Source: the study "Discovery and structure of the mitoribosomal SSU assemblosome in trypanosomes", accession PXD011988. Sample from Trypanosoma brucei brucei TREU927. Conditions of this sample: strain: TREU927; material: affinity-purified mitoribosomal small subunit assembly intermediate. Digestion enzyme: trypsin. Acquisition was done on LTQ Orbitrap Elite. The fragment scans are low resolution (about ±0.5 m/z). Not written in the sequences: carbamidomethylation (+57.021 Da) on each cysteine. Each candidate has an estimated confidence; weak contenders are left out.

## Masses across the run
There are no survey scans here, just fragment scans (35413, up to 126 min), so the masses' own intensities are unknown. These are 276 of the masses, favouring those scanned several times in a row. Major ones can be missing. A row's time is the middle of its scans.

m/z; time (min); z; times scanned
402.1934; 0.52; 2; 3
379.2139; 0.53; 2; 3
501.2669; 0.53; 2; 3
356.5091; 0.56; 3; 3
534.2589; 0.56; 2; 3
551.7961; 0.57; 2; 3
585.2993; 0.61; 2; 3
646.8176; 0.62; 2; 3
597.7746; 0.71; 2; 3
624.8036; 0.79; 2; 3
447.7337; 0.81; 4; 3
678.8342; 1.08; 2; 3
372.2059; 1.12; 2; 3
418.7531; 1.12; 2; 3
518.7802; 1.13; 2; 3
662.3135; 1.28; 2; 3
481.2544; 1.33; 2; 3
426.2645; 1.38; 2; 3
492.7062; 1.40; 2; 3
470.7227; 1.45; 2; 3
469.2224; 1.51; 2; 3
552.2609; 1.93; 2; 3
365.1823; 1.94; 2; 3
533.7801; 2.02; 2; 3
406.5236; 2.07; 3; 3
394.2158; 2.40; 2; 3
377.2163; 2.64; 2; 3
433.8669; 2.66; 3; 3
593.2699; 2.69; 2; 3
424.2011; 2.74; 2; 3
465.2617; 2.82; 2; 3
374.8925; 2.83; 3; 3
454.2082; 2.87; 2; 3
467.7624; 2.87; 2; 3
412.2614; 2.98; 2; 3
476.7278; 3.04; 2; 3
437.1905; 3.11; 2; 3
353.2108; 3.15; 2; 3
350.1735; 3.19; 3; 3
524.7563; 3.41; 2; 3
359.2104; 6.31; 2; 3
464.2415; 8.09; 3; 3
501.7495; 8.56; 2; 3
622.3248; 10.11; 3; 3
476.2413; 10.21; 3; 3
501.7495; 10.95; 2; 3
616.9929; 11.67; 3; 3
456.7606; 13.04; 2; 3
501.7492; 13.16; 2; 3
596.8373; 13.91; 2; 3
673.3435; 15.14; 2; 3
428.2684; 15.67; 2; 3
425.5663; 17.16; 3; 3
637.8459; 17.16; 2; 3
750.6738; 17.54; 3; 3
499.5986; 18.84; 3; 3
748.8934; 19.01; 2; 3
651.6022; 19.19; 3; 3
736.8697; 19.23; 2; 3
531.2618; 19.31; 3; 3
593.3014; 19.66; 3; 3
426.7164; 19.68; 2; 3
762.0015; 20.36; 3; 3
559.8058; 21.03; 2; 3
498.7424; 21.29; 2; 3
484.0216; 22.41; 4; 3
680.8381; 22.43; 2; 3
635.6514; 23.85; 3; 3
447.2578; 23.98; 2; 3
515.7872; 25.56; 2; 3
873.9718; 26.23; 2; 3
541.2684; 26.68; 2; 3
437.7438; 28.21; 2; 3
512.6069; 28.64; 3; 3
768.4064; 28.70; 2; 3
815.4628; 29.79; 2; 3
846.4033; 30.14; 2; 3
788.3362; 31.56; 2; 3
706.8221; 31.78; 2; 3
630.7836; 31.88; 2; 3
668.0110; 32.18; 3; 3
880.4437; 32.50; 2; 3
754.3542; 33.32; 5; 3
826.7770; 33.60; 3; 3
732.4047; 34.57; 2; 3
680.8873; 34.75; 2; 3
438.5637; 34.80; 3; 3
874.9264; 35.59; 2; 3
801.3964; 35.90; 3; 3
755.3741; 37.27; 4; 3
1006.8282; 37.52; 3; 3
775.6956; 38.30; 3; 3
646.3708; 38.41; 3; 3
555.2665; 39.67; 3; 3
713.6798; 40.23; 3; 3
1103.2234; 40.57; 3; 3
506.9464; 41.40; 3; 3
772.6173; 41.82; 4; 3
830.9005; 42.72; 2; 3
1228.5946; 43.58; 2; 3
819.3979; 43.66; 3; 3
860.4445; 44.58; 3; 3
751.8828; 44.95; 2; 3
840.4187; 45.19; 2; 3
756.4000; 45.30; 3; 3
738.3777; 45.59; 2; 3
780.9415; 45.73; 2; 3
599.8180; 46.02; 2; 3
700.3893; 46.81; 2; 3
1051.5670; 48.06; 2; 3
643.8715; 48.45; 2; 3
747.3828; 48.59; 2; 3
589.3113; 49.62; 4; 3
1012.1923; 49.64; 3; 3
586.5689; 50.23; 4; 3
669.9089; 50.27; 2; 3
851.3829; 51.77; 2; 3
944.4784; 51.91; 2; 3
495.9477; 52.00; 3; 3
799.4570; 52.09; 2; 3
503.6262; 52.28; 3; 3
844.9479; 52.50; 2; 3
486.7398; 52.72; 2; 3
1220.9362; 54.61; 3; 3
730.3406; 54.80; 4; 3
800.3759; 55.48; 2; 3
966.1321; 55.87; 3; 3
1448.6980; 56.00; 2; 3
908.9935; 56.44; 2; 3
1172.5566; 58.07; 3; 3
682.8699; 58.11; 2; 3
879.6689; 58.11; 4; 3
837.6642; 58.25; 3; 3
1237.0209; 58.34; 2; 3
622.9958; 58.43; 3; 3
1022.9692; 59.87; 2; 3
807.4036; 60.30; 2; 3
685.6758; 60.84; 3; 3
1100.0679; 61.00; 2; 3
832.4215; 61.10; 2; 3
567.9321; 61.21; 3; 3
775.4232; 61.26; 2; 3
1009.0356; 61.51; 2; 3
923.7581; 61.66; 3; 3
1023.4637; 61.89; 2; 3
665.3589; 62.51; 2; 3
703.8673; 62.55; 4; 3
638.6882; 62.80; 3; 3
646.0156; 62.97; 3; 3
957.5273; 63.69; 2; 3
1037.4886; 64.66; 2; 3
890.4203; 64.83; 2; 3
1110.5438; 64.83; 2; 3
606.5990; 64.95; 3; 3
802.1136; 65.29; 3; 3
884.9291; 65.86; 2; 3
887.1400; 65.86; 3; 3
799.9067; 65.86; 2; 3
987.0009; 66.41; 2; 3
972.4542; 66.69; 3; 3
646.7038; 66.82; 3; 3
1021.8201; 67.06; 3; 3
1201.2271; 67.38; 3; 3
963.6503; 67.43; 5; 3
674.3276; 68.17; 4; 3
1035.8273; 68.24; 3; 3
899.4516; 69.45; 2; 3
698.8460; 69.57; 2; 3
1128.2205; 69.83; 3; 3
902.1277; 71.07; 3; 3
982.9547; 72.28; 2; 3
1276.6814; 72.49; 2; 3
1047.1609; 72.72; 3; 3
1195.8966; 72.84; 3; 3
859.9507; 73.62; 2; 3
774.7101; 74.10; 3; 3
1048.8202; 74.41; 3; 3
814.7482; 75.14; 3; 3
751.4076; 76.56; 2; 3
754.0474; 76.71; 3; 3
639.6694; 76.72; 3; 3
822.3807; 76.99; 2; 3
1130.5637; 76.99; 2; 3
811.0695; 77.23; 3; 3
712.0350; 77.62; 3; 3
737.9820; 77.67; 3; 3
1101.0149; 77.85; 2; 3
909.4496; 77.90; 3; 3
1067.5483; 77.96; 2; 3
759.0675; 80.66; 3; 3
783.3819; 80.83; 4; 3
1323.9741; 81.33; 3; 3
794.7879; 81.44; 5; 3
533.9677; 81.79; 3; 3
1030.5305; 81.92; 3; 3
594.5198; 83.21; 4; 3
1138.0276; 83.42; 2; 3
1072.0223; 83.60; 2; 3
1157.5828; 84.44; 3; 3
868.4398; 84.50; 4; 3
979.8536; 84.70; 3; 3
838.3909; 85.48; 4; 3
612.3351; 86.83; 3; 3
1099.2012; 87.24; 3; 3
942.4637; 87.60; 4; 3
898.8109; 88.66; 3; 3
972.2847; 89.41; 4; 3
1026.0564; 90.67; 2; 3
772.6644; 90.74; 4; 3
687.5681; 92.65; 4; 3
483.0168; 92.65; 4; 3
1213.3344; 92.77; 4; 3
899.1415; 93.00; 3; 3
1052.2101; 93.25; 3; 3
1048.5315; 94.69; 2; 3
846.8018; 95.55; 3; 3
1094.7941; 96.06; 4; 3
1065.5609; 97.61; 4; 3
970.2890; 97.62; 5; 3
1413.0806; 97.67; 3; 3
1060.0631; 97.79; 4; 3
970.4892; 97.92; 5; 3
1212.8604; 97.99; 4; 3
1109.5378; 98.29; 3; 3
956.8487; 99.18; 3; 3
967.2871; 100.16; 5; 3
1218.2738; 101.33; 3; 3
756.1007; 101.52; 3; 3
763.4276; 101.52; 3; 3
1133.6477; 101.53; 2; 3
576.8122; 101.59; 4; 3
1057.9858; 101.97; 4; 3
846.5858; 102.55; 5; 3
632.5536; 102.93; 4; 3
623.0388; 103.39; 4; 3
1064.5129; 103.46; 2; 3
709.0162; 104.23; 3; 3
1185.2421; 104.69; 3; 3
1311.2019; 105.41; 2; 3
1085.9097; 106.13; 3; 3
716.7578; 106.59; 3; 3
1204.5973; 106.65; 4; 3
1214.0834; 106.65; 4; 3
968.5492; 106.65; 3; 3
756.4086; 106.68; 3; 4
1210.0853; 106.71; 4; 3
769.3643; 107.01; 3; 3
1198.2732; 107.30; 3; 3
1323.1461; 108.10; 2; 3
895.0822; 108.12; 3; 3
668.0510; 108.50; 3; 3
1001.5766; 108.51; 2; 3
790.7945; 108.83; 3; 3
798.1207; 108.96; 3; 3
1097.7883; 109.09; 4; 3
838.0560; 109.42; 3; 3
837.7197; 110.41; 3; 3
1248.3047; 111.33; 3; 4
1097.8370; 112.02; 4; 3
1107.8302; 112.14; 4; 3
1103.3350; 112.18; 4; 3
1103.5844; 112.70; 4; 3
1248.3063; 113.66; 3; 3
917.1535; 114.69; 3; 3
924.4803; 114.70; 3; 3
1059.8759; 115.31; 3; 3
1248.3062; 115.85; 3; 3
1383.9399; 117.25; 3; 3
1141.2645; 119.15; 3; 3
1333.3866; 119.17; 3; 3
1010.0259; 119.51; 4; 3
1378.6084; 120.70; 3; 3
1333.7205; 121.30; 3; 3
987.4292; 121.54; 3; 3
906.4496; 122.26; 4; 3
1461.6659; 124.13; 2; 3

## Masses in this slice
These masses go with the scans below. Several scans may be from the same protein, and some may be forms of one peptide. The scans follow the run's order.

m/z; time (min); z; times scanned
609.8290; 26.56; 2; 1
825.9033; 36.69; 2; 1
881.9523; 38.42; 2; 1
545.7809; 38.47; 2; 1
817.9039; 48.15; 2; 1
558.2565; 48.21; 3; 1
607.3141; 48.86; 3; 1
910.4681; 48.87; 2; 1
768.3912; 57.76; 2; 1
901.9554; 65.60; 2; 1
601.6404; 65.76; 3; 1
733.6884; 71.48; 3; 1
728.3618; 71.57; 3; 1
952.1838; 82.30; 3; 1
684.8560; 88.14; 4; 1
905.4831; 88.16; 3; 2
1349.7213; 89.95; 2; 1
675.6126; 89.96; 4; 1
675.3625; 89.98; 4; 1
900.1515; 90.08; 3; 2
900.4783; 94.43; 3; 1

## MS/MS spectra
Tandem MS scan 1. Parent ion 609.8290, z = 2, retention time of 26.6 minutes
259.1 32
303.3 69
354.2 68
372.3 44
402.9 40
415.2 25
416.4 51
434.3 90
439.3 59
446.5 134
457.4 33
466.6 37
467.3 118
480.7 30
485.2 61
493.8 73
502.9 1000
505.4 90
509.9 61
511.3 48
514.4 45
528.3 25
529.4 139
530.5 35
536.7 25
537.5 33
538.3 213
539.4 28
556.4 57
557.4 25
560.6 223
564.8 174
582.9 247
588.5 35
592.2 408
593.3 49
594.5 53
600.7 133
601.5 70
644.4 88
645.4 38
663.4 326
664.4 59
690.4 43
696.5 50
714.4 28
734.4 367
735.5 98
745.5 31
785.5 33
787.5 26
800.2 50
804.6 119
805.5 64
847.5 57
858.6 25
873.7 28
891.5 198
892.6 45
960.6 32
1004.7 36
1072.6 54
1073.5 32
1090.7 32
Putative peptide: VDLSCDLLRK, probability 99%
Source protein: Uncharacterized protein (Tb11.47.0024, Q387C7)
Explained peaks: 502.9 [y8 2+], 560.6 [y9 2+], 891.5 [y7], 529.4 [y4], 446.5 [y7 2+], 600.7 [prec-H2O 2+], 804.6 [y6], 644.4 [y5], 303.3 [y2], 805.5 [y6 isotope], 1072.6 [b9], 416.4 [y3], 892.6 [y7 isotope], 690.4 [b6], 645.4 [y5 isotope], 1004.7 [y8], 530.5 [y4 isotope], 785.5 [b7-H2O], 1073.5 [b9 isotope], 787.5 [y6-NH3], 415.2 [b4]

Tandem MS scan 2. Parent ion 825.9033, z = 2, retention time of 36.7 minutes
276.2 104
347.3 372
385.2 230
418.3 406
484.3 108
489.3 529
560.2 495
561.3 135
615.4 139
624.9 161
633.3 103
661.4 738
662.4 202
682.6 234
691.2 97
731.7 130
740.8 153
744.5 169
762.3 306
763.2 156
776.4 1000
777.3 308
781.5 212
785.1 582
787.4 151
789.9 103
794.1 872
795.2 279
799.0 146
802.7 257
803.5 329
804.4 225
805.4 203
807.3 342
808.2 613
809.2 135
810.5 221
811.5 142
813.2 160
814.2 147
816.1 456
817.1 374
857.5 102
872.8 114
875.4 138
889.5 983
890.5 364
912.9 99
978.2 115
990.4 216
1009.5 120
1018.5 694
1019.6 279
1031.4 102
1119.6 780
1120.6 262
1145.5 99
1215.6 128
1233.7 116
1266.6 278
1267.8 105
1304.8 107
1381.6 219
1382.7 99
Putative peptide: LGVDM[Oxidation]TELDTAAAATR, probability 99%
Source protein: Uncharacterized protein (Tb11.47.0024, Q387C7)
Explained peaks: 776.4 [y8], 889.5 [y9], 1119.6 [y11], 661.4 [y7], 1018.5 [y10], 489.3 [y5], 560.2 [y6 or y11 2+], 418.3 [y4], 347.3 [y3], 890.5 [y9 isotope], 777.3 [y8 isotope], 762.3 [b7], 1019.6 [y10 isotope], 1266.6 [y12], 1120.6 [y11 isotope], 385.2 [b4], 1381.6 [y13], 990.4 [b9], 662.4 [y7 isotope], 763.2 [b7 isotope], 740.8 [y14 2+], 615.4 [b6-H2O], 875.4 [b8], 1215.6 [b12-H2O], 1233.7 [b12], 1304.8 [b13], 1267.8 [y12 isotope], 276.2 [y2], 633.3 [b6], 1382.7 [y13 isotope]

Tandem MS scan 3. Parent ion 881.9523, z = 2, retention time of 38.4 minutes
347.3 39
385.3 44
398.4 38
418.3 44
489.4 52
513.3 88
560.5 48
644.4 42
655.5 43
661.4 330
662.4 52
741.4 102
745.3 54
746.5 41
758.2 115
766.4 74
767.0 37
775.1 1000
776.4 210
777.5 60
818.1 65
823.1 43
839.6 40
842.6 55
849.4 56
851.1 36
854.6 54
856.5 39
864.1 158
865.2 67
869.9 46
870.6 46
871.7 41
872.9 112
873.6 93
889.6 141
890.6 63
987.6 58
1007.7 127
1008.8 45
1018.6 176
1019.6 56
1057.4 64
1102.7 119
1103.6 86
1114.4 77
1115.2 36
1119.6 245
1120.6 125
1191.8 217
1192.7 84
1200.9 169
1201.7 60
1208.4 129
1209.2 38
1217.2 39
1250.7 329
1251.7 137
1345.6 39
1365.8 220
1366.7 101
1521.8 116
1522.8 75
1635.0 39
Relative to scan 2, this peptide measures about 112.10 Da heavier. Shared peaks include scan 2's y3, y4, y5, y7, y8, y9, y10 and y11. Shifted by that mass: scan 2's b6 to 745.3 (b7 here), b8 to 987.6 (b9 here), b9 to 1102.7 (b10 here), b12 to 1345.6 (b13 here).
Putative peptide: KLGVDMTELDTAAAATR, probability 99%
Source protein: Uncharacterized protein (Tb11.47.0024, Q387C7)
Explained peaks: 661.4 [y7], 1250.7 [y12], 1119.6 [y11], 1365.8 [y13], 776.4 [y8], 1018.6 [y10], 889.6 [y9], 1251.7 [y12 isotope], 1120.6 [y11 isotope], 1102.7 [b10], 1521.8 [y15], 872.9 [prec-H2O 2+], 1366.7 [y13 isotope], 513.3 [b5], 1103.6 [b10 isotope], 1522.8 [y15 isotope], 818.1 [y16 2+], 890.6 [y9 isotope], 777.5 [y8 isotope], 987.6 [b9], 1019.6 [y10 isotope], 745.3 [b7], 662.4 [y7 isotope], 489.4 [y5], 418.3 [y4], 856.5 [b8-H2O], 1345.6 [b13], 347.3 [y3], 1635.0 [y16], 398.4 [b4]

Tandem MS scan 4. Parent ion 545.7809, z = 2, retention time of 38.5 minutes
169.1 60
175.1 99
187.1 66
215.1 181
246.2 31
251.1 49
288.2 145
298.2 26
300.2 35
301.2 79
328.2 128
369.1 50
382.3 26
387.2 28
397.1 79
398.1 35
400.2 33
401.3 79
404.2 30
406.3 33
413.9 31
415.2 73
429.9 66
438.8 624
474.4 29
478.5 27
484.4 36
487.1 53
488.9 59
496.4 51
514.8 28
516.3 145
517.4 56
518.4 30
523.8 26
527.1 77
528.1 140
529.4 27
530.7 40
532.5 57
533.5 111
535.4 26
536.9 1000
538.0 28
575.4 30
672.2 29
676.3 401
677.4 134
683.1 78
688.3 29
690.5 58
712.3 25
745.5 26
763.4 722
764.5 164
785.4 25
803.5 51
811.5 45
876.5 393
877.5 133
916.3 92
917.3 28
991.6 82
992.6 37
Compared with scan 1, this peptide measures about 128.10 Da lighter. Shared peaks include scan 1's b4. Moved by the same mass: scan 1's y2 to 175.1 (y1 here), y3 to 288.2 (y2 here), y4 to 401.3 (y3 here), y5 to 516.3 (y4 here), y6 to 676.3 (y5 here).
Putative peptide: VDLSCDLLR, probability 99%
Source protein: Uncharacterized protein (Tb11.47.0024, Q387C7)
Explained peaks: 536.9 [prec-H2O 2+], 763.4 [y6], 438.8 [y7 2+], 676.3 [y5], 876.5 [y7], 215.1 [b2], 764.5 [y6 isotope], 288.2 [y2], 516.3 [y4], 677.4 [y5 isotope], 877.5 [y7 isotope], 328.2 [b3], 175.1 [y1], 916.3 [b8], 991.6 [y8], 401.3 [y3], 397.1 [b4-H2O], 415.2 [b4], 187.1 [a2], 517.4 [y4 isotope], 803.5 [b7], 992.6 [y8 isotope], 300.2 [a3], 575.4 [b5], 672.2 [b6-H2O], 387.2 [a4], 917.3 [b8 isotope], 785.4 [b7-H2O]

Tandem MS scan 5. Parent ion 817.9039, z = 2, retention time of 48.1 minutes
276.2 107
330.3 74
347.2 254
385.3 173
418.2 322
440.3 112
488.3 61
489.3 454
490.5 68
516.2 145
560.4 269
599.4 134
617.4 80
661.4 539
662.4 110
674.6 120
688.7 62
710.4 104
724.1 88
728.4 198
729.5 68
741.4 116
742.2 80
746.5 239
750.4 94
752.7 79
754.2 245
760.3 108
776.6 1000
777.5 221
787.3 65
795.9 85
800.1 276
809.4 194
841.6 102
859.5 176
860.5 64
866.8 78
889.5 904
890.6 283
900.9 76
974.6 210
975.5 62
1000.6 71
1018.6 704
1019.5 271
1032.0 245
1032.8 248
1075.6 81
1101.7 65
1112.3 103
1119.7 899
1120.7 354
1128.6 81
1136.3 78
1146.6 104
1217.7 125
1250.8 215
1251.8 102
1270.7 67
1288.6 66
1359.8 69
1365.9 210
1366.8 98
Compared with scan 2, this peptide measures about 16.00 Da lighter. The peaks in common include scan 2's y3, y4, y5, y7, y8, y9, y10 and y11. Moved by the same mass: scan 2's b6 to 617.4, b7 to 746.5, b8 to 859.5, b9 to 974.6, b12 to 1217.7.
Putative peptide: LGVDMTELDTAAAATR, probability 99%
Source protein: Uncharacterized protein (Tb11.47.0024, Q387C7)
Explained peaks: 776.6 [y8], 889.5 [y9], 1119.7 [y11], 1018.6 [y10], 661.4 [y7], 489.3 [y5], 1120.7 [y11 isotope], 418.2 [y4], 890.6 [y9 isotope], 1019.5 [y10 isotope], 560.4 [y6], 347.2 [y3], 746.5 [b7], 777.5 [y8 isotope], 1250.8 [y12], 974.6 [b9], 728.4 [b7-H2O], 859.5 [b8], 385.3 [b4], 516.2 [b5], 599.4 [b6-H2O], 1217.7 [b12], 662.4 [y7 isotope], 276.2 [y2], 1146.6 [b11], 1251.8 [y12 isotope], 724.1 [y14-H2O 2+], 1075.6 [b10], 1128.6 [b11-H2O], 617.4 [b6], 330.3 [y3-NH3], 1000.6 [y10-H2O], 1359.8 [b14], 490.5 [y5 isotope], 729.5 [b7-H2O isotope], 1270.7 [b13-H2O], 1288.6 [b13], 1101.7 [y11-H2O], 860.5 [b8 isotope], 975.5 [b9 isotope], 488.3 [a5]

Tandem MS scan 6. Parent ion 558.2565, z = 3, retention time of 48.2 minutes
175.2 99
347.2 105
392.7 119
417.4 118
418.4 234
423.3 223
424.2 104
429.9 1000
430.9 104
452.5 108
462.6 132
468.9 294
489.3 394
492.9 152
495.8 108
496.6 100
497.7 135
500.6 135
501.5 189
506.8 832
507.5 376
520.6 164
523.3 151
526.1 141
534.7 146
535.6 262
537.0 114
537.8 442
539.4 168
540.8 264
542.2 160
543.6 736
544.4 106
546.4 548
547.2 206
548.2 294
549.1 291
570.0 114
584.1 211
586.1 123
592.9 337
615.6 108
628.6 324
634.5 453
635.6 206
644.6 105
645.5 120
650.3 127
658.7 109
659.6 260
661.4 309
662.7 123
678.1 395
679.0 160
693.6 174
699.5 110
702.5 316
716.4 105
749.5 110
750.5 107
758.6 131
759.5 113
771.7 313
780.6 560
Relative to scan 5, this peptide measures about 37.95 Da heavier. Shared peaks include scan 5's y3, y4, y5 and y7. Moved by the same mass: that scan's b4 to 423.3.
Putative peptide: LGVDMTELDTAAAATR with a calcium ion in place of two protons (+37.947 Da) (unlocalised), probability 90%
Source protein: Uncharacterized protein (Tb11.47.0024, Q387C7)
Explained peaks: 506.8 [b9 2+], 780.6 [y15 2+], 489.3 [y5], 592.9 [b11 2+], 628.6 [b12 2+], 702.5 [y13 2+], 661.4 [y7], 418.4 [y4], 423.3 [b4], 699.5 [b14 2+], 347.2 [y3], 175.2 [y1]

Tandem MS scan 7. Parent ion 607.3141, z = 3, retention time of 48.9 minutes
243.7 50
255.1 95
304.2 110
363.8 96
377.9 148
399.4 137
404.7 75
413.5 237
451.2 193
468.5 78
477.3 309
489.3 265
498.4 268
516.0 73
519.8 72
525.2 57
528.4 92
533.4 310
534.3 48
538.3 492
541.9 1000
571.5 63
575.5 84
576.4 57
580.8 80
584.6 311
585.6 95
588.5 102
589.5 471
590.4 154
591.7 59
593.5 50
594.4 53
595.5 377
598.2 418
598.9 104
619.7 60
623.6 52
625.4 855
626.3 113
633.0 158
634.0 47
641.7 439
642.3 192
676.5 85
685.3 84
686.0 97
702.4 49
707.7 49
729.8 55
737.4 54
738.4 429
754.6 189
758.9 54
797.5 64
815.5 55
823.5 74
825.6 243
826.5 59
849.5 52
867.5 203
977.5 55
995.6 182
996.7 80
Putative peptide: QRIENIAQELSSFER, probability 99%
Source protein: Uncharacterized protein (Tb11.47.0024, Q387C7)
Explained peaks: 541.9 [b9 2+], 625.4 [y5], 538.3 [y4], 589.5 [b10-H2O 2+], 641.7 [b11 2+], 738.4 [y6], 598.2 [b10 2+], 477.3 [b8 2+], 498.4 [y8 2+], 489.3 [y8-H2O 2+], 825.6 [b7], 413.5 [b7 2+], 867.5 [y7], 451.2 [y3], 754.6 [b6], 995.6 [y8], 633.0 [b11-H2O 2+], 377.9 [b6 2+], 626.3 [y5 isotope], 304.2 [y2], 676.5 [b12-H2O 2+], 685.3 [b12 2+], 996.7 [y8 isotope], 823.5 [b14 2+], 826.5 [b7 isotope], 737.4 [b6-NH3], 758.9 [b13 2+], 849.5 [y7-H2O]

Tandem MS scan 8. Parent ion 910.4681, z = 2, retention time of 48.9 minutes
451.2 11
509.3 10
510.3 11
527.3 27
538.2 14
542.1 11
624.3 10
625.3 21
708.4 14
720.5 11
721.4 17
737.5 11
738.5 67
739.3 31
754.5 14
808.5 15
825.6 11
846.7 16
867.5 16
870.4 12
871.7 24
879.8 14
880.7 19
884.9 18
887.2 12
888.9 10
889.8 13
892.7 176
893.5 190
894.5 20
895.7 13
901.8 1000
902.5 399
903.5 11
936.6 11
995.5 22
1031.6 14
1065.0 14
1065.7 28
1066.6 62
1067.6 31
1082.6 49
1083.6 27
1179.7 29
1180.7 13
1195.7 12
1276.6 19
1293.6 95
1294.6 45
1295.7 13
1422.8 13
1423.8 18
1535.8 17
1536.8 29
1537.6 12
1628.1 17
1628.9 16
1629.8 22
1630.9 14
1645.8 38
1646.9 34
The same neutral mass as scan 7, in a different charge state and at about the same time. Recurring here: that scan's y5, y6 and y8.
Putative peptide: QRIENIAQELSSFER, probability 99%
Source protein: Uncharacterized protein (Tb11.47.0024, Q387C7)
Explained peaks: 901.8 [prec-H2O 2+], 1293.6 [y11], 738.5 [y6], 1066.6 [y9], 1082.6 [b9], 1294.6 [y11 isotope], 1645.8 [b14], 1646.9 [b14 isotope], 739.3 [y6 isotope], 1067.6 [y9 isotope], 1179.7 [y10], 1065.7 [b9-NH3], 527.3 [b4], 1083.6 [b9 isotope], 995.5 [y8], 625.3 [y5], 1180.7 [y10 isotope]

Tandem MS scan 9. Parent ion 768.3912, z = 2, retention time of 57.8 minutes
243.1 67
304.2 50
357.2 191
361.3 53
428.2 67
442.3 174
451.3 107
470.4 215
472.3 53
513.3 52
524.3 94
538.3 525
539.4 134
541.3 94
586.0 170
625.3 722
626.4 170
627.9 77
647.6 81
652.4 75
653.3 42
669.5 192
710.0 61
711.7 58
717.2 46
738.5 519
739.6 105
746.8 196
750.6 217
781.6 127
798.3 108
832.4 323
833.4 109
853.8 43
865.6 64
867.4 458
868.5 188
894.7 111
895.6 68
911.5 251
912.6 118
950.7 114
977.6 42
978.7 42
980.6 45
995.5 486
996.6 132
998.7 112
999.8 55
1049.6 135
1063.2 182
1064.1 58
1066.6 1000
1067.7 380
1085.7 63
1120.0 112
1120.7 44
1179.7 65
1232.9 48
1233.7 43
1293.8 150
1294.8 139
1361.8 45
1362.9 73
Against scan 7, this peptide measures about 284.15 Da lighter. Shared peaks include that scan's y2, y3, y4, y5, y6, y7 and y8. Moved by the same mass: that scan's b6 to 470.4 (b4 here), b7 to 541.3 (b5 here).
Putative peptide: IENIAQELSSFER, probability 99%
Source protein: Uncharacterized protein (Tb11.47.0024, Q387C7)
Explained peaks: 1066.6 [y9], 625.3 [y5], 538.3 [y4], 738.5 [y6], 995.5 [y8], 867.4 [y7], 1067.7 [y9 isotope], 911.5 [b8], 470.4 [b4], 669.5 [b6], 357.2 [b3], 868.5 [y7 isotope], 442.3 [a4], 626.4 [y5 isotope], 1293.8 [y11], 1294.8 [y11 isotope], 1049.6 [y9-NH3], 539.4 [y4 isotope], 996.6 [y8 isotope], 912.6 [b8 isotope], 998.7 [b9], 798.3 [b7], 451.3 [y3], 739.6 [y6 isotope], 541.3 [b5], 524.3 [b5-NH3], 647.6 [y11 2+], 652.4 [b6-NH3], 243.1 [b2], 1179.7 [y10], 1085.7 [b10], 999.8 [b9 isotope], 513.3 [a5], 304.2 [y2], 1361.8 [b12], 980.6 [b9-H2O], 653.3 [b6-NH3 isotope], 977.6 [y8-H2O]

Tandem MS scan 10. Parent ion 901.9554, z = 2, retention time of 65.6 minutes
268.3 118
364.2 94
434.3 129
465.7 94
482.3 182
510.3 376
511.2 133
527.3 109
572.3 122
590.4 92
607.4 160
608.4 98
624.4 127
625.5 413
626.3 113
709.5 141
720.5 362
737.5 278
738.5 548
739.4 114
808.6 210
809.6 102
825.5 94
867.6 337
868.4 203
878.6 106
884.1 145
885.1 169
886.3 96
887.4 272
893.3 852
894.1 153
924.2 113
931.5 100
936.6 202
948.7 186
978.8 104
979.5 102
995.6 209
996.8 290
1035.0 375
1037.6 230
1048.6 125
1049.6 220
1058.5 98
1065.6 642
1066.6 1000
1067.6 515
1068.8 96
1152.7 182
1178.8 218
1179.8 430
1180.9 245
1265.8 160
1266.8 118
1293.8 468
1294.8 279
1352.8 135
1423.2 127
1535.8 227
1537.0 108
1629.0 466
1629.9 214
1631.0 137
Relative to scan 7, this peptide measures about 17.02 Da lighter. Shared peaks include that scan's y5, y6, y7 and y8. Moved by the same mass: scan 7's b6 to 737.5, b7 to 808.6.
Putative peptide: [Gln->pyro-Glu]-QRIENIAQELSSFER, probability 99%
Source protein: Uncharacterized protein (Tb11.47.0024, Q387C7)
Explained peaks: 1066.6 [y9], 893.3 [prec-H2O 2+], 1065.6 [b9], 738.5 [y6], 1067.6 [y9 isotope], 1293.8 [y11], 1629.0 [b14], 1179.8 [y10], 625.5 [y5], 510.3 [b4], 720.5 [b6-NH3], 867.6 [y7], 1294.8 [y11 isotope], 737.5 [b6], 1180.9 [y10 isotope], 1037.6 [a9], 1535.8 [y13], 1049.6 [y9-NH3], 1178.8 [b10], 1629.9 [b14 isotope], 808.6 [b7], 995.6 [y8], 868.4 [y7 isotope], 936.6 [b8], 607.4 [b5-NH3 or y5-H2O], 1265.8 [b11], 709.5 [a6], 1352.8 [b12], 511.2 [b4 isotope], 434.3 [y7 2+ or y3-NH3], 624.4 [b5], 1048.6 [b9-NH3 or y9-H2O], 268.3 [b2], 1266.8 [b11 isotope], 739.4 [y6 isotope], 626.3 [y5 isotope], 1537.0 [y13 isotope], 809.6 [b7 isotope]

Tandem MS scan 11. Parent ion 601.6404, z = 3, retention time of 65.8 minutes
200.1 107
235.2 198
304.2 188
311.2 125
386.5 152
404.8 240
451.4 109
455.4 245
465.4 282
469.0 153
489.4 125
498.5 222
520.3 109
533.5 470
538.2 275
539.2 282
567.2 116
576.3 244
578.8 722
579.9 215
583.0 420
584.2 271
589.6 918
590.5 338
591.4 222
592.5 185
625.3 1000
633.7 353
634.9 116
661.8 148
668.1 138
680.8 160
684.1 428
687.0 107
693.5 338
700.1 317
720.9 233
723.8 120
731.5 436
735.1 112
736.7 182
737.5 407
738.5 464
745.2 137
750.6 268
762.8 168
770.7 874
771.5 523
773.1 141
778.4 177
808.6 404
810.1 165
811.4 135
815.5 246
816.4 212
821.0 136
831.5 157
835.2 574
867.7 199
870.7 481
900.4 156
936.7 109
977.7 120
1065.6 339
Same neutral mass as scan 10, at another charge and at about the same time. The peaks in common include that scan's b6, b7, b8, b9, y5 and y6.
Putative peptide: [Gln->pyro-Glu]-QRIENIAQELSSFER, probability 99%
Source protein: Uncharacterized protein (Tb11.47.0024, Q387C7)
Explained peaks: 625.3 [y5], 533.5 [b9 2+], 738.5 [y6], 737.5 [b6], 808.6 [b7], 633.7 [b11 2+], 1065.6 [b9], 538.2 [y4], 750.6 [b13 2+], 404.8 [b7 2+], 498.5 [y8 2+], 304.2 [y2], 469.0 [b8 2+], 668.1 [b12-H2O 2+], 936.7 [b8], 451.4 [y3], 520.3 [y4-H2O]

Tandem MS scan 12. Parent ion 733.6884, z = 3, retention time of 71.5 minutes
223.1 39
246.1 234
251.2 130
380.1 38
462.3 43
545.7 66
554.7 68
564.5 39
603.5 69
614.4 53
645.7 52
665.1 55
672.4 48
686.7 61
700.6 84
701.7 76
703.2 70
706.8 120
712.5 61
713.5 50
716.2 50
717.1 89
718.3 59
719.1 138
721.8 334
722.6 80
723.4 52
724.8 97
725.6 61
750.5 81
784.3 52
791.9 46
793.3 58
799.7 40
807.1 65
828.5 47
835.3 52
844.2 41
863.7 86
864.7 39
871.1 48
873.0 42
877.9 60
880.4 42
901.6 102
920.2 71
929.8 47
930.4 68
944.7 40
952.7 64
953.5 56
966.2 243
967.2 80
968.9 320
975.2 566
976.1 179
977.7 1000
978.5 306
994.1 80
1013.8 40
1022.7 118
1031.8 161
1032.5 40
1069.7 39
Putative peptide: HLFTDEYADQLQLILDAR plus a potassium ion in place of a proton (+37.956 Da), site not determined, probability 90%
Source protein: Uncharacterized protein (Tb11.47.0024, Q387C7)
Explained peaks: 977.7 [b16 2+ or b8], 975.2 [y16 2+], 968.9 [b16-H2O 2+ or b16-NH3 2+], 966.2 [y16-H2O 2+], 246.1 [y2], 1031.8 [y17 2+], 251.2 [b2], 1022.7 [y17-H2O 2+], 901.6 [y15 2+], 863.7 [b14 2+], 700.6 [y6], 750.5 [b12 2+], 920.2 [b15 2+], 807.1 [b13 2+], 614.4 [b5], 828.5 [y7], 1069.7 [y9], 223.1 [a2]

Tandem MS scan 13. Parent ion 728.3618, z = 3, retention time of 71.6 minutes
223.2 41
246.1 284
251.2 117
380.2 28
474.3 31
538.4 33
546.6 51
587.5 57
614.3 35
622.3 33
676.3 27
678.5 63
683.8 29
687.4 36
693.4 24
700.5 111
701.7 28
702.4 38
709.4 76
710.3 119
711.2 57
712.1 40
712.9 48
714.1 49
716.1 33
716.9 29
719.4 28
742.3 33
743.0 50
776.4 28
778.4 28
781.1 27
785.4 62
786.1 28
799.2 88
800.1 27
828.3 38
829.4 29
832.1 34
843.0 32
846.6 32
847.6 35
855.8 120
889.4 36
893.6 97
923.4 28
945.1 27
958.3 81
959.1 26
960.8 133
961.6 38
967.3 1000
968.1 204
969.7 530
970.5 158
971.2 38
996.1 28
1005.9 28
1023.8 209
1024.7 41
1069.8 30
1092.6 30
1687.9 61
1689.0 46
Compared with scan 12, this peptide measures about 15.98 Da lighter. The peaks in common include scan 12's b2, b5, y2, y6 and y9. Shifted by that mass, divided by the ion's charge: that scan's b12 2+ to 742.3, b13 2+ to 799.2, b14 2+ to 855.8, y15 2+ to 893.6, y16 2+ to 967.3.
Putative peptide: HLFTDEYADQLQLILDAR, carrying a sodium ion in place of a proton (+21.982 Da) at an undetermined site, probability 90%
Source protein: Uncharacterized protein (Tb11.47.0024, Q387C7)
Explained peaks: 967.3 [y16 2+], 969.7 [b16 2+], 246.1 [y2], 1023.8 [y17 2+], 960.8 [b16-H2O 2+], 855.8 [b14 2+], 251.2 [b2], 700.5 [y6], 893.6 [y15 2+], 799.2 [b13 2+], 958.3 [y16-H2O 2+ or y16-NH3 2+], 678.5 [b11 2+], 785.4 [y13 2+], 587.5 [y5], 223.2 [a2], 614.3 [b5], 742.3 [b12 2+], 843.0 [y14 2+], 474.3 [y4], 1069.8 [y9], 701.7 [y6 isotope], 380.2 [b3-H2O]

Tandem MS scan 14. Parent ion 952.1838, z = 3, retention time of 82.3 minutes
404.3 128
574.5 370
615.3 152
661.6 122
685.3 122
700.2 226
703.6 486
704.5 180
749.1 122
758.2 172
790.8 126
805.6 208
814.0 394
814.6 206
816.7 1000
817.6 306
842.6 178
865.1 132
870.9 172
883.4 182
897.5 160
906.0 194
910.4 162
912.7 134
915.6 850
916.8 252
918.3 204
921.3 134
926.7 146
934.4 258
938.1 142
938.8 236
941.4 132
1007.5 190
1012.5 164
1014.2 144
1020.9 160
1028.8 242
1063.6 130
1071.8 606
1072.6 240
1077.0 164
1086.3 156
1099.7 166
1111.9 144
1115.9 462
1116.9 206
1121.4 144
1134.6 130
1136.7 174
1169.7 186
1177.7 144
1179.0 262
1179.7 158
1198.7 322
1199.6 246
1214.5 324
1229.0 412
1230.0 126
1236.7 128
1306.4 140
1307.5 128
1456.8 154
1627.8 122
Putative peptide: NMNVVQRPCIEDGLLSLVLEAVTKR, probability 99%
Source protein: Uncharacterized protein (Tb11.47.0024, Q387C7)
Explained peaks: 816.7 [y7], 915.6 [y8], 703.6 [y6], 1115.9 [y10], 1229.0 [y11], 814.0 [b14 2+], 574.5 [y5], 1198.7 [y21 2+], 817.6 [y7 isotope], 916.8 [y8 isotope], 1028.8 [y9], 700.2 [y13 2+], 1116.9 [y10 isotope], 1007.5 [y18 2+], 704.5 [y6 isotope], 842.6 [b7], 870.9 [b15 2+ or y23 3+], 1099.7 [b9], 1077.0 [b19 2+ or y19-NH3 2+], 1456.8 [b12], 615.3 [y11 2+], 404.3 [y3], 1230.0 [y11 isotope]

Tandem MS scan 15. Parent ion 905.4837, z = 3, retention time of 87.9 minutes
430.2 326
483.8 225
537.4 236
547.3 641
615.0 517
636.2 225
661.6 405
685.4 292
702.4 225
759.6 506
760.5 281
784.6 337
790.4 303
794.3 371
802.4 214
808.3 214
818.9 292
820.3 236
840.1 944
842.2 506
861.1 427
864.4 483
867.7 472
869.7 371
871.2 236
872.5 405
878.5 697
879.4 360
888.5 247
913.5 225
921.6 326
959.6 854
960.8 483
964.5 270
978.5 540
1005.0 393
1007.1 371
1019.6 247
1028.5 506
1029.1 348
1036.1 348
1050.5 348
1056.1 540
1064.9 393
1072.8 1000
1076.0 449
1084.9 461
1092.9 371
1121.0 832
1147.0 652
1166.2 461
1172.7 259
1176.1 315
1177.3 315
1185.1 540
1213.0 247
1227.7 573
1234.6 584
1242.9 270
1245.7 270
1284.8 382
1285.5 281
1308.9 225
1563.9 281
Putative peptide: NM[Oxidation]NVVQRPCIEDGLLSLVLEAVTK, probability 90%
Source protein: Uncharacterized protein (Tb11.47.0024, Q387C7)
Explained peaks: 1072.8 [y10], 959.6 [y9], 1121.0 [y20 2+], 878.5 [b15 2+], 547.3 [y5], 1234.6 [b22 2+], 978.5 [b17 2+], 615.0 [b10 2+], 759.6 [y7], 1028.5 [b18 2+], 960.8 [y9 isotope], 867.7 [y23 3+], 1084.9 [b19 2+], 872.5 [y8], 1284.8 [b23 2+], 1007.1 [y18 2+], 685.4 [b6-NH3], 818.9 [y22 3+], 760.5 [y7 isotope], 1242.9 [y12], 702.4 [b6]

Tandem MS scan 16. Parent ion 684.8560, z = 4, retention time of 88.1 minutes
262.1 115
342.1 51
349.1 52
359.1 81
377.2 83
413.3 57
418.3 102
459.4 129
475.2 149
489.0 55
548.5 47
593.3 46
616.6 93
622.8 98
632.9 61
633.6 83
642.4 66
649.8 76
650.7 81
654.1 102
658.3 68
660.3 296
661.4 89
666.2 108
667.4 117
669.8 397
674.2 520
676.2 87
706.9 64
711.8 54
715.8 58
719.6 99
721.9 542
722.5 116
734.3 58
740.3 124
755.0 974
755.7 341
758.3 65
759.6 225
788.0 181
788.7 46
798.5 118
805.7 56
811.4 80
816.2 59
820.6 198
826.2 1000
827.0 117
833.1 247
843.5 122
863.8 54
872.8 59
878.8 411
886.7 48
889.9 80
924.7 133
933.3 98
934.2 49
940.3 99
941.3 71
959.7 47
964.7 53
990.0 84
Putative peptide: NM[Oxidation]NVVQRPCIEDGLLSLVLEAVTK, carrying a sodium ion in place of a proton (+21.982 Da) at an undetermined site, probability 90%
Source protein: Uncharacterized protein (Tb11.47.0024, Q387C7)
Explained peaks: 826.2 [y22 3+], 755.0 [y14 2+], 721.9 [y19 3+], 660.3 [y6], 833.1 [b14 2+], 788.0 [y21 3+], 475.2 [b4], 262.1 [b2], 418.3 [y4], 940.3 [y17 2+], 933.3 [b16 2+], 661.4 [y6 isotope], 359.1 [b3-NH3], 811.4 [y15 2+], 642.4 [y6-H2O]

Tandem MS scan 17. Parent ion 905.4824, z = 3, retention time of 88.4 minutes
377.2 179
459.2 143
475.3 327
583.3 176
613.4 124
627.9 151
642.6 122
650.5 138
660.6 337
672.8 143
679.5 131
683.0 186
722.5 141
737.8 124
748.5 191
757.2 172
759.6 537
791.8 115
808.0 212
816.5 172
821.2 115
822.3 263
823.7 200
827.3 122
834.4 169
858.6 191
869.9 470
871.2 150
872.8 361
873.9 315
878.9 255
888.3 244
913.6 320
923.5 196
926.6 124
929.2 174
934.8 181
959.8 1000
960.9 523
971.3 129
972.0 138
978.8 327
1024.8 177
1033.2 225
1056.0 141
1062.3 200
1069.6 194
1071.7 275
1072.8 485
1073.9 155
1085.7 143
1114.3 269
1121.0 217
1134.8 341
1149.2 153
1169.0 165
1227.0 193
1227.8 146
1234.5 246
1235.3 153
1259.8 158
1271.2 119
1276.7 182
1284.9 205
Same precursor as scan 15. The peaks in common include that scan's b17 2+, b22 2+, b23 2+, y7, y8, y9, y10 and y20 2+.
Putative peptide: NM[Oxidation]NVVQRPCIEDGLLSLVLEAVTK, probability 99%
Source protein: Uncharacterized protein (Tb11.47.0024, Q387C7)
Explained peaks: 959.8 [y9], 759.6 [y7], 960.9 [y9 isotope], 1072.8 [y10], 872.8 [y8], 660.6 [y6], 475.3 [b4], 978.8 [b17 2+], 822.3 [b14 2+], 1234.5 [b22 2+], 1121.0 [y20 2+], 1284.9 [b23 2+], 858.6 [b7], 929.2 [y17 2+], 1073.9 [y10 isotope], 1149.2 [b20 2+], 679.5 [b11 2+ or y13 2+], 642.6 [y6-H2O]

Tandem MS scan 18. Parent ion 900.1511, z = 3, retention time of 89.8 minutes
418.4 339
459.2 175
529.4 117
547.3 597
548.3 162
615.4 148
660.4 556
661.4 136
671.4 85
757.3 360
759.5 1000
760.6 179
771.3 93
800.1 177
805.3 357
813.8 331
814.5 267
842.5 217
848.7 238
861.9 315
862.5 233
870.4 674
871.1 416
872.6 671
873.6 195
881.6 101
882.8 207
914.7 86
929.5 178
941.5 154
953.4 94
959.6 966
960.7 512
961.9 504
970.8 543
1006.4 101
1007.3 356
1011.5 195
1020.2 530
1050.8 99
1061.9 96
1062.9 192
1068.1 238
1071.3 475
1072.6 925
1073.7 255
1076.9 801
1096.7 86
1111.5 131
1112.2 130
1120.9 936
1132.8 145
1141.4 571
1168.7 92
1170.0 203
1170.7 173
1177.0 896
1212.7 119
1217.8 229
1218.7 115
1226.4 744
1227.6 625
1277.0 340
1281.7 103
Against scan 17, this peptide measures about 15.99 Da lighter. Recurring here: that scan's y6, y7, y8, y9, y10 and y20 2+. Moved by the same mass, divided by the ion's charge: that scan's b4 to 459.2, b7 to 842.5, b14 2+ to 813.8, b17 2+ to 970.8, b20 2+ to 1141.4.
Putative peptide: NMNVVQRPCIEDGLLSLVLEAVTK, probability 99%
Source protein: Uncharacterized protein (Tb11.47.0024, Q387C7)
Explained peaks: 759.5 [y7], 959.6 [y9], 1120.9 [y20 2+], 1072.6 [y10], 1177.0 [b21 2+], 1076.9 [b19 2+], 1226.4 [b22 2+], 870.4 [b15 2+], 872.6 [y8], 547.3 [y5], 1141.4 [b20 2+], 660.4 [y6], 970.8 [b17 2+], 1020.2 [b18 2+], 960.7 [y9 isotope], 1071.3 [y19 2+], 757.3 [b13 2+], 1007.3 [y18 2+], 1277.0 [b23 2+], 418.4 [y4], 813.8 [b14 2+], 1073.7 [y10 isotope], 842.5 [b7], 1170.0 [y21 2+], 873.6 [y8 isotope], 760.6 [y7 isotope], 459.2 [b4], 548.3 [y5 isotope], 661.4 [y6 isotope], 1212.7 [b10], 1168.7 [y11-NH3], 671.4 [b11 2+]

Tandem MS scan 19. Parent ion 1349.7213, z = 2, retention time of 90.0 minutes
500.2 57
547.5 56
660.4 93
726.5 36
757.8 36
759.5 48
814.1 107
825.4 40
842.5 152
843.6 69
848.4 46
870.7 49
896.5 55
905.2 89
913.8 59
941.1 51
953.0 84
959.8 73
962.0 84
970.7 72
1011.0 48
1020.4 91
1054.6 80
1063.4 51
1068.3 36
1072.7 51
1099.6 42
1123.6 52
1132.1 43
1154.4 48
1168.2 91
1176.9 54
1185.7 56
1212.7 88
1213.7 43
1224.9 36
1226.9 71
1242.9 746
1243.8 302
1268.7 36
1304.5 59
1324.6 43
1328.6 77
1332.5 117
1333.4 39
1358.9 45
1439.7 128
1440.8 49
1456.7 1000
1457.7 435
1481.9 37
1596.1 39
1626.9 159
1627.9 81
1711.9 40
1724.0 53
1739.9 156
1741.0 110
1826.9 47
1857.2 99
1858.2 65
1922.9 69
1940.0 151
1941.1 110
The same neutral mass as scan 18, at another charge and at about the same time. Recurring here: scan 18's b10, b14 2+, b18 2+, y5, y6, y7, y9 and y10.
Putative peptide: NMNVVQRPCIEDGLLSLVLEAVTK, probability 99%
Source protein: Uncharacterized protein (Tb11.47.0024, Q387C7)
Explained peaks: 1456.7 [b12], 1242.9 [y12], 1457.7 [b12 isotope], 1243.8 [y12 isotope], 1626.9 [b14], 1739.9 [b15], 842.5 [b7], 1940.0 [b17], 1439.7 [b12-NH3], 1741.0 [b15 isotope], 1941.1 [b17 isotope], 814.1 [b14 2+], 1857.2 [y17], 660.4 [y6], 1020.4 [b18 2+], 905.2 [b16-H2O 2+], 1212.7 [b10], 1627.9 [b14 isotope], 1054.6 [y10-H2O], 959.8 [y9], 843.6 [b7 isotope], 1858.2 [y17 isotope], 547.5 [y5], 1185.7 [y11], 1072.7 [y10], 1440.8 [b12-NH3 isotope], 759.5 [y7], 1826.9 [b16], 1213.7 [b10 isotope], 1324.6 [b11-NH3], 1099.6 [b9], 825.4 [b7-NH3], 1711.9 [a15], 1224.9 [y12-H2O]

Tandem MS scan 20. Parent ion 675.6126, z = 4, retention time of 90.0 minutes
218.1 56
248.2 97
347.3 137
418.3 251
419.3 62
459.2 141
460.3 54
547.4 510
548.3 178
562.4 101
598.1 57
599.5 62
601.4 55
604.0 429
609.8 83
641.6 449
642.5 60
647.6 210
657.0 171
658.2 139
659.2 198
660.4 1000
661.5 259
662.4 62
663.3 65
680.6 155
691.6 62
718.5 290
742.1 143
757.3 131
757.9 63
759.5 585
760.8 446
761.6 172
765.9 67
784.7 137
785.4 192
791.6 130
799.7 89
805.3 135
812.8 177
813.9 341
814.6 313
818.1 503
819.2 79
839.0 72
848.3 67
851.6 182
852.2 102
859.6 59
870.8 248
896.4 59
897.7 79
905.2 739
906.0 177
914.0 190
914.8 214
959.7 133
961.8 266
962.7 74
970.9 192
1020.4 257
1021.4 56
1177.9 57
Putative peptide: NMNVVQRPCIEDGLLSLVLEAVTK as its M+1 isotope, probability 95%
Source protein: Uncharacterized protein (Tb11.47.0024, Q387C7)
Explained peaks: 660.4 [y6], 905.2 [b16-H2O 2+], 759.5 [y7], 547.4 [y5], 813.9 [b14 2+], 961.8 [b17-H2O 2+], 661.5 [y6 isotope], 1020.4 [b18 2+], 418.3 [y4], 870.8 [b15 2+], 970.9 [b17 2+], 914.0 [b16 2+], 548.3 [y5 isotope], 459.2 [b4], 347.3 [y3], 959.7 [y9], 757.3 [b13 2+], 791.6 [y15-H2O 2+], 248.2 [y2], 419.3 [y4 isotope], 218.1 [a2], 460.3 [b4 isotope]

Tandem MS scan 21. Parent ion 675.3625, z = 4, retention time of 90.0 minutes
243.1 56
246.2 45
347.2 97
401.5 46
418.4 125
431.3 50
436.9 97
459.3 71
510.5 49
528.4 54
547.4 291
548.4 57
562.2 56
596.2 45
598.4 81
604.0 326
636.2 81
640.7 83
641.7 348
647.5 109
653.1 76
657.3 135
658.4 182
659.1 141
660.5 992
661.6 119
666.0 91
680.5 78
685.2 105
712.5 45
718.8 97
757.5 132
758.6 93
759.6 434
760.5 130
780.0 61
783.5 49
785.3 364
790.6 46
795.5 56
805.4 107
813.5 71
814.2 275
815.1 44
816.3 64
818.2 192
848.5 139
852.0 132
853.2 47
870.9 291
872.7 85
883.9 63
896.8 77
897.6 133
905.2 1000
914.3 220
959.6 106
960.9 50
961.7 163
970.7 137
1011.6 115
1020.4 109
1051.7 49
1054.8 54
The same neutral mass as scan 19, at another charge and at about the same time. Shared peaks include scan 19's b14 2+, b18 2+, y5, y6, y7 and y9.
Putative peptide: NMNVVQRPCIEDGLLSLVLEAVTK, probability 99%
Source protein: Uncharacterized protein (Tb11.47.0024, Q387C7)
Explained peaks: 905.2 [b16-H2O 2+], 660.5 [y6], 759.6 [y7], 547.4 [y5], 870.9 [b15 2+], 814.2 [b14 2+], 914.3 [b16 2+], 658.4 [a6], 961.7 [b17-H2O 2+], 970.7 [b17 2+], 757.5 [b13 2+], 760.5 [y7 isotope], 418.4 [y4], 661.6 [y6 isotope], 1020.4 [b18 2+], 959.6 [y9], 347.2 [y3], 436.9 [y8 2+], 872.7 [y8], 459.3 [b4], 548.4 [y5 isotope], 1054.8 [y10-H2O], 431.3 [a4], 246.2 [b2]

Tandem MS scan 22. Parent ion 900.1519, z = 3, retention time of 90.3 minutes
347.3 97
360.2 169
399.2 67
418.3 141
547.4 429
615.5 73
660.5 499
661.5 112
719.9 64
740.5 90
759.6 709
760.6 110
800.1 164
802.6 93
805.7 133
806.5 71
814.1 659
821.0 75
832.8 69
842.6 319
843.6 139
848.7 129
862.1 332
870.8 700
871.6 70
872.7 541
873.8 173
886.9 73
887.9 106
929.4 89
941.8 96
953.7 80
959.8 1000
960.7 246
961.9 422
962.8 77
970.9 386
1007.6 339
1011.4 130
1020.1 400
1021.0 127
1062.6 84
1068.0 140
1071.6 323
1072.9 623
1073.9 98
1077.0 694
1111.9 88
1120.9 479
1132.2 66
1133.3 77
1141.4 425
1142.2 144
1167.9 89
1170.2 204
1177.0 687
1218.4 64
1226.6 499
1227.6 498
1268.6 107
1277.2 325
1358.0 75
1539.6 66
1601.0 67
Same precursor as scan 18 and at about the same time. The peaks in common include scan 18's y6, y7, y8, y9, y10, y19 2+, y20 2+ and y21 2+.
Putative peptide: NMNVVQRPCIEDGLLSLVLEAVTK, probability 90%
Source protein: Uncharacterized protein (Tb11.47.0024, Q387C7)
Explained peaks: 959.8 [y9], 759.6 [y7], 870.8 [b15 2+], 1077.0 [b19 2+], 1177.0 [b21 2+], 814.1 [b14 2+], 1072.9 [y10], 872.7 [y8], 660.5 [y6], 1226.6 [b22 2+], 1120.9 [y20 2+], 547.4 [y5], 1141.4 [b20 2+], 961.9 [b17-H2O 2+], 1020.1 [b18 2+], 970.9 [b17 2+], 1071.6 [y19 2+], 842.6 [b7], 960.7 [y9 isotope], 1170.2 [y21 2+], 873.8 [y8 isotope], 360.2 [b3], 418.3 [y4], 1068.0 [b19-H2O 2+], 843.6 [b7 isotope], 1011.4 [b18-H2O 2+], 661.5 [y6 isotope], 760.6 [y7 isotope], 1073.9 [y10 isotope], 347.3 [y3], 941.8 [y9-H2O], 1167.9 [y11-H2O or b21-H2O 2+], 929.4 [y17 2+], 1111.9 [y20-H2O 2+], 1358.0 [y13], 1132.2 [b20-H2O 2+], 1218.4 [y22-H2O 2+], 719.9 [b12-H2O 2+]

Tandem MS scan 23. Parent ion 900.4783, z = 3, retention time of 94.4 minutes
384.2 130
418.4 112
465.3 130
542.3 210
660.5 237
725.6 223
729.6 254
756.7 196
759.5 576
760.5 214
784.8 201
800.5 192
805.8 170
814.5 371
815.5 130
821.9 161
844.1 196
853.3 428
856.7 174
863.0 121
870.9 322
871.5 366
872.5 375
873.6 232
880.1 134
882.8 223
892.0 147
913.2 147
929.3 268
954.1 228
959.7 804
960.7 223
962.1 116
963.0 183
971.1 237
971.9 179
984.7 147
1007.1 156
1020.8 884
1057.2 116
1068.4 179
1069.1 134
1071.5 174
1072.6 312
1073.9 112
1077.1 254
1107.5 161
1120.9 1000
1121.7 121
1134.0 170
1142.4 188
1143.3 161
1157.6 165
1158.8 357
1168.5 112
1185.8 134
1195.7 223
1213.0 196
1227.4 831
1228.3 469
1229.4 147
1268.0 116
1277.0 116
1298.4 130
Putative peptide: NMN[Deamidated]VVQRPCIEDGLLSLVLEAVTK, probability 45% / N[Deamidated]MNVVQRPCIEDGLLSLVLEAVTK, probability 25% / NMNVVQ[Deamidated]RPCIEDGLLSLVLEAVTK, probability 20%
Same sequence; the site is what is uncertain.
Source protein: Uncharacterized protein (Tb11.47.0024, Q387C7)
Explained peaks (best match): 1120.9 [y20 2+], 1020.8 [b18 2+], 1227.4 [y22 2+], 959.7 [y9], 759.5 [y7], 872.5 [y8], 814.5 [b14 2+], 870.9 [b15 2+], 1072.6 [y10], 929.3 [y17 2+], 729.6 [b12 2+], 1077.1 [b19 2+], 660.5 [y6], 971.1 [b17 2+], 873.6 [y8 isotope], 960.7 [y9 isotope], 760.5 [y7 isotope], 542.3 [b5-NH3], 800.5 [y15 2+], 1007.1 [y18 2+], 1185.8 [y11], 962.1 [b17-H2O 2+], 418.4 [y4]

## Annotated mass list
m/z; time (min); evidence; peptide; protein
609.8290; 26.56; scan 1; VDLSCDLLRK; Uncharacterized protein (Q387C7)
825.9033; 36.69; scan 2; LGVDM[Oxidation]TELDTAAAATR; Uncharacterized protein (Q387C7)
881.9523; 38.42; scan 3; KLGVDMTELDTAAAATR; Uncharacterized protein (Q387C7)
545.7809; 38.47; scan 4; VDLSCDLLR; Uncharacterized protein (Q387C7)
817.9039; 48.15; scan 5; LGVDMTELDTAAAATR; Uncharacterized protein (Q387C7)
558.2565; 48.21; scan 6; LGVDMTELDTAAAATR and a calcium ion in place of two protons (+37.947 Da), position not fixed by the fragments; Uncharacterized protein (Q387C7)
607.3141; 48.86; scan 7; QRIENIAQELSSFER; Uncharacterized protein (Q387C7)
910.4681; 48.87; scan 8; QRIENIAQELSSFER; Uncharacterized protein (Q387C7)
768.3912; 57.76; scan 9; IENIAQELSSFER; Uncharacterized protein (Q387C7)
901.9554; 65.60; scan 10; [Gln->pyro-Glu]-QRIENIAQELSSFER; Uncharacterized protein (Q387C7)
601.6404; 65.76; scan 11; [Gln->pyro-Glu]-QRIENIAQELSSFER; Uncharacterized protein (Q387C7)
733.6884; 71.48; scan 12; HLFTDEYADQLQLILDAR with a potassium ion in place of a proton (+37.956 Da) (unlocalised); Uncharacterized protein (Q387C7)
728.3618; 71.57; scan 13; HLFTDEYADQLQLILDAR with a sodium ion in place of a proton (+21.982 Da); the site is not settled; Uncharacterized protein (Q387C7)
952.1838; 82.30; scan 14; NMNVVQRPCIEDGLLSLVLEAVTKR; Uncharacterized protein (Q387C7)
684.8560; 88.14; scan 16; NM[Oxidation]NVVQRPCIEDGLLSLVLEAVTK and a sodium ion in place of a proton (+21.982 Da), position not fixed by the fragments; Uncharacterized protein (Q387C7)
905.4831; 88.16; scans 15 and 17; NM[Oxidation]NVVQRPCIEDGLLSLVLEAVTK; Uncharacterized protein (Q387C7)
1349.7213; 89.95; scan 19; NMNVVQRPCIEDGLLSLVLEAVTK; Uncharacterized protein (Q387C7)
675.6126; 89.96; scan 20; NMNVVQRPCIEDGLLSLVLEAVTK as its M+1 isotope; Uncharacterized protein (Q387C7)
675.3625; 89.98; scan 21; NMNVVQRPCIEDGLLSLVLEAVTK; Uncharacterized protein (Q387C7)
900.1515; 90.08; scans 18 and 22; NMNVVQRPCIEDGLLSLVLEAVTK; Uncharacterized protein (Q387C7)
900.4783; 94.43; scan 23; NMN[Deamidated]VVQRPCIEDGLLSLVLEAVTK (site uncertain); Uncharacterized protein (Q387C7)

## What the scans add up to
- Scans 1, 2, 3, 4, 5, 6, 7, 8, 9, 10, 11, 12, 13, 14, 15, 16, 17, 18, 19, 20, 21, 22 and 23: 9 peptides of Uncharacterized protein (Tb11.47.0024, Q387C7). These scans cover residues 517-534 and 543-608 of its 874 residues.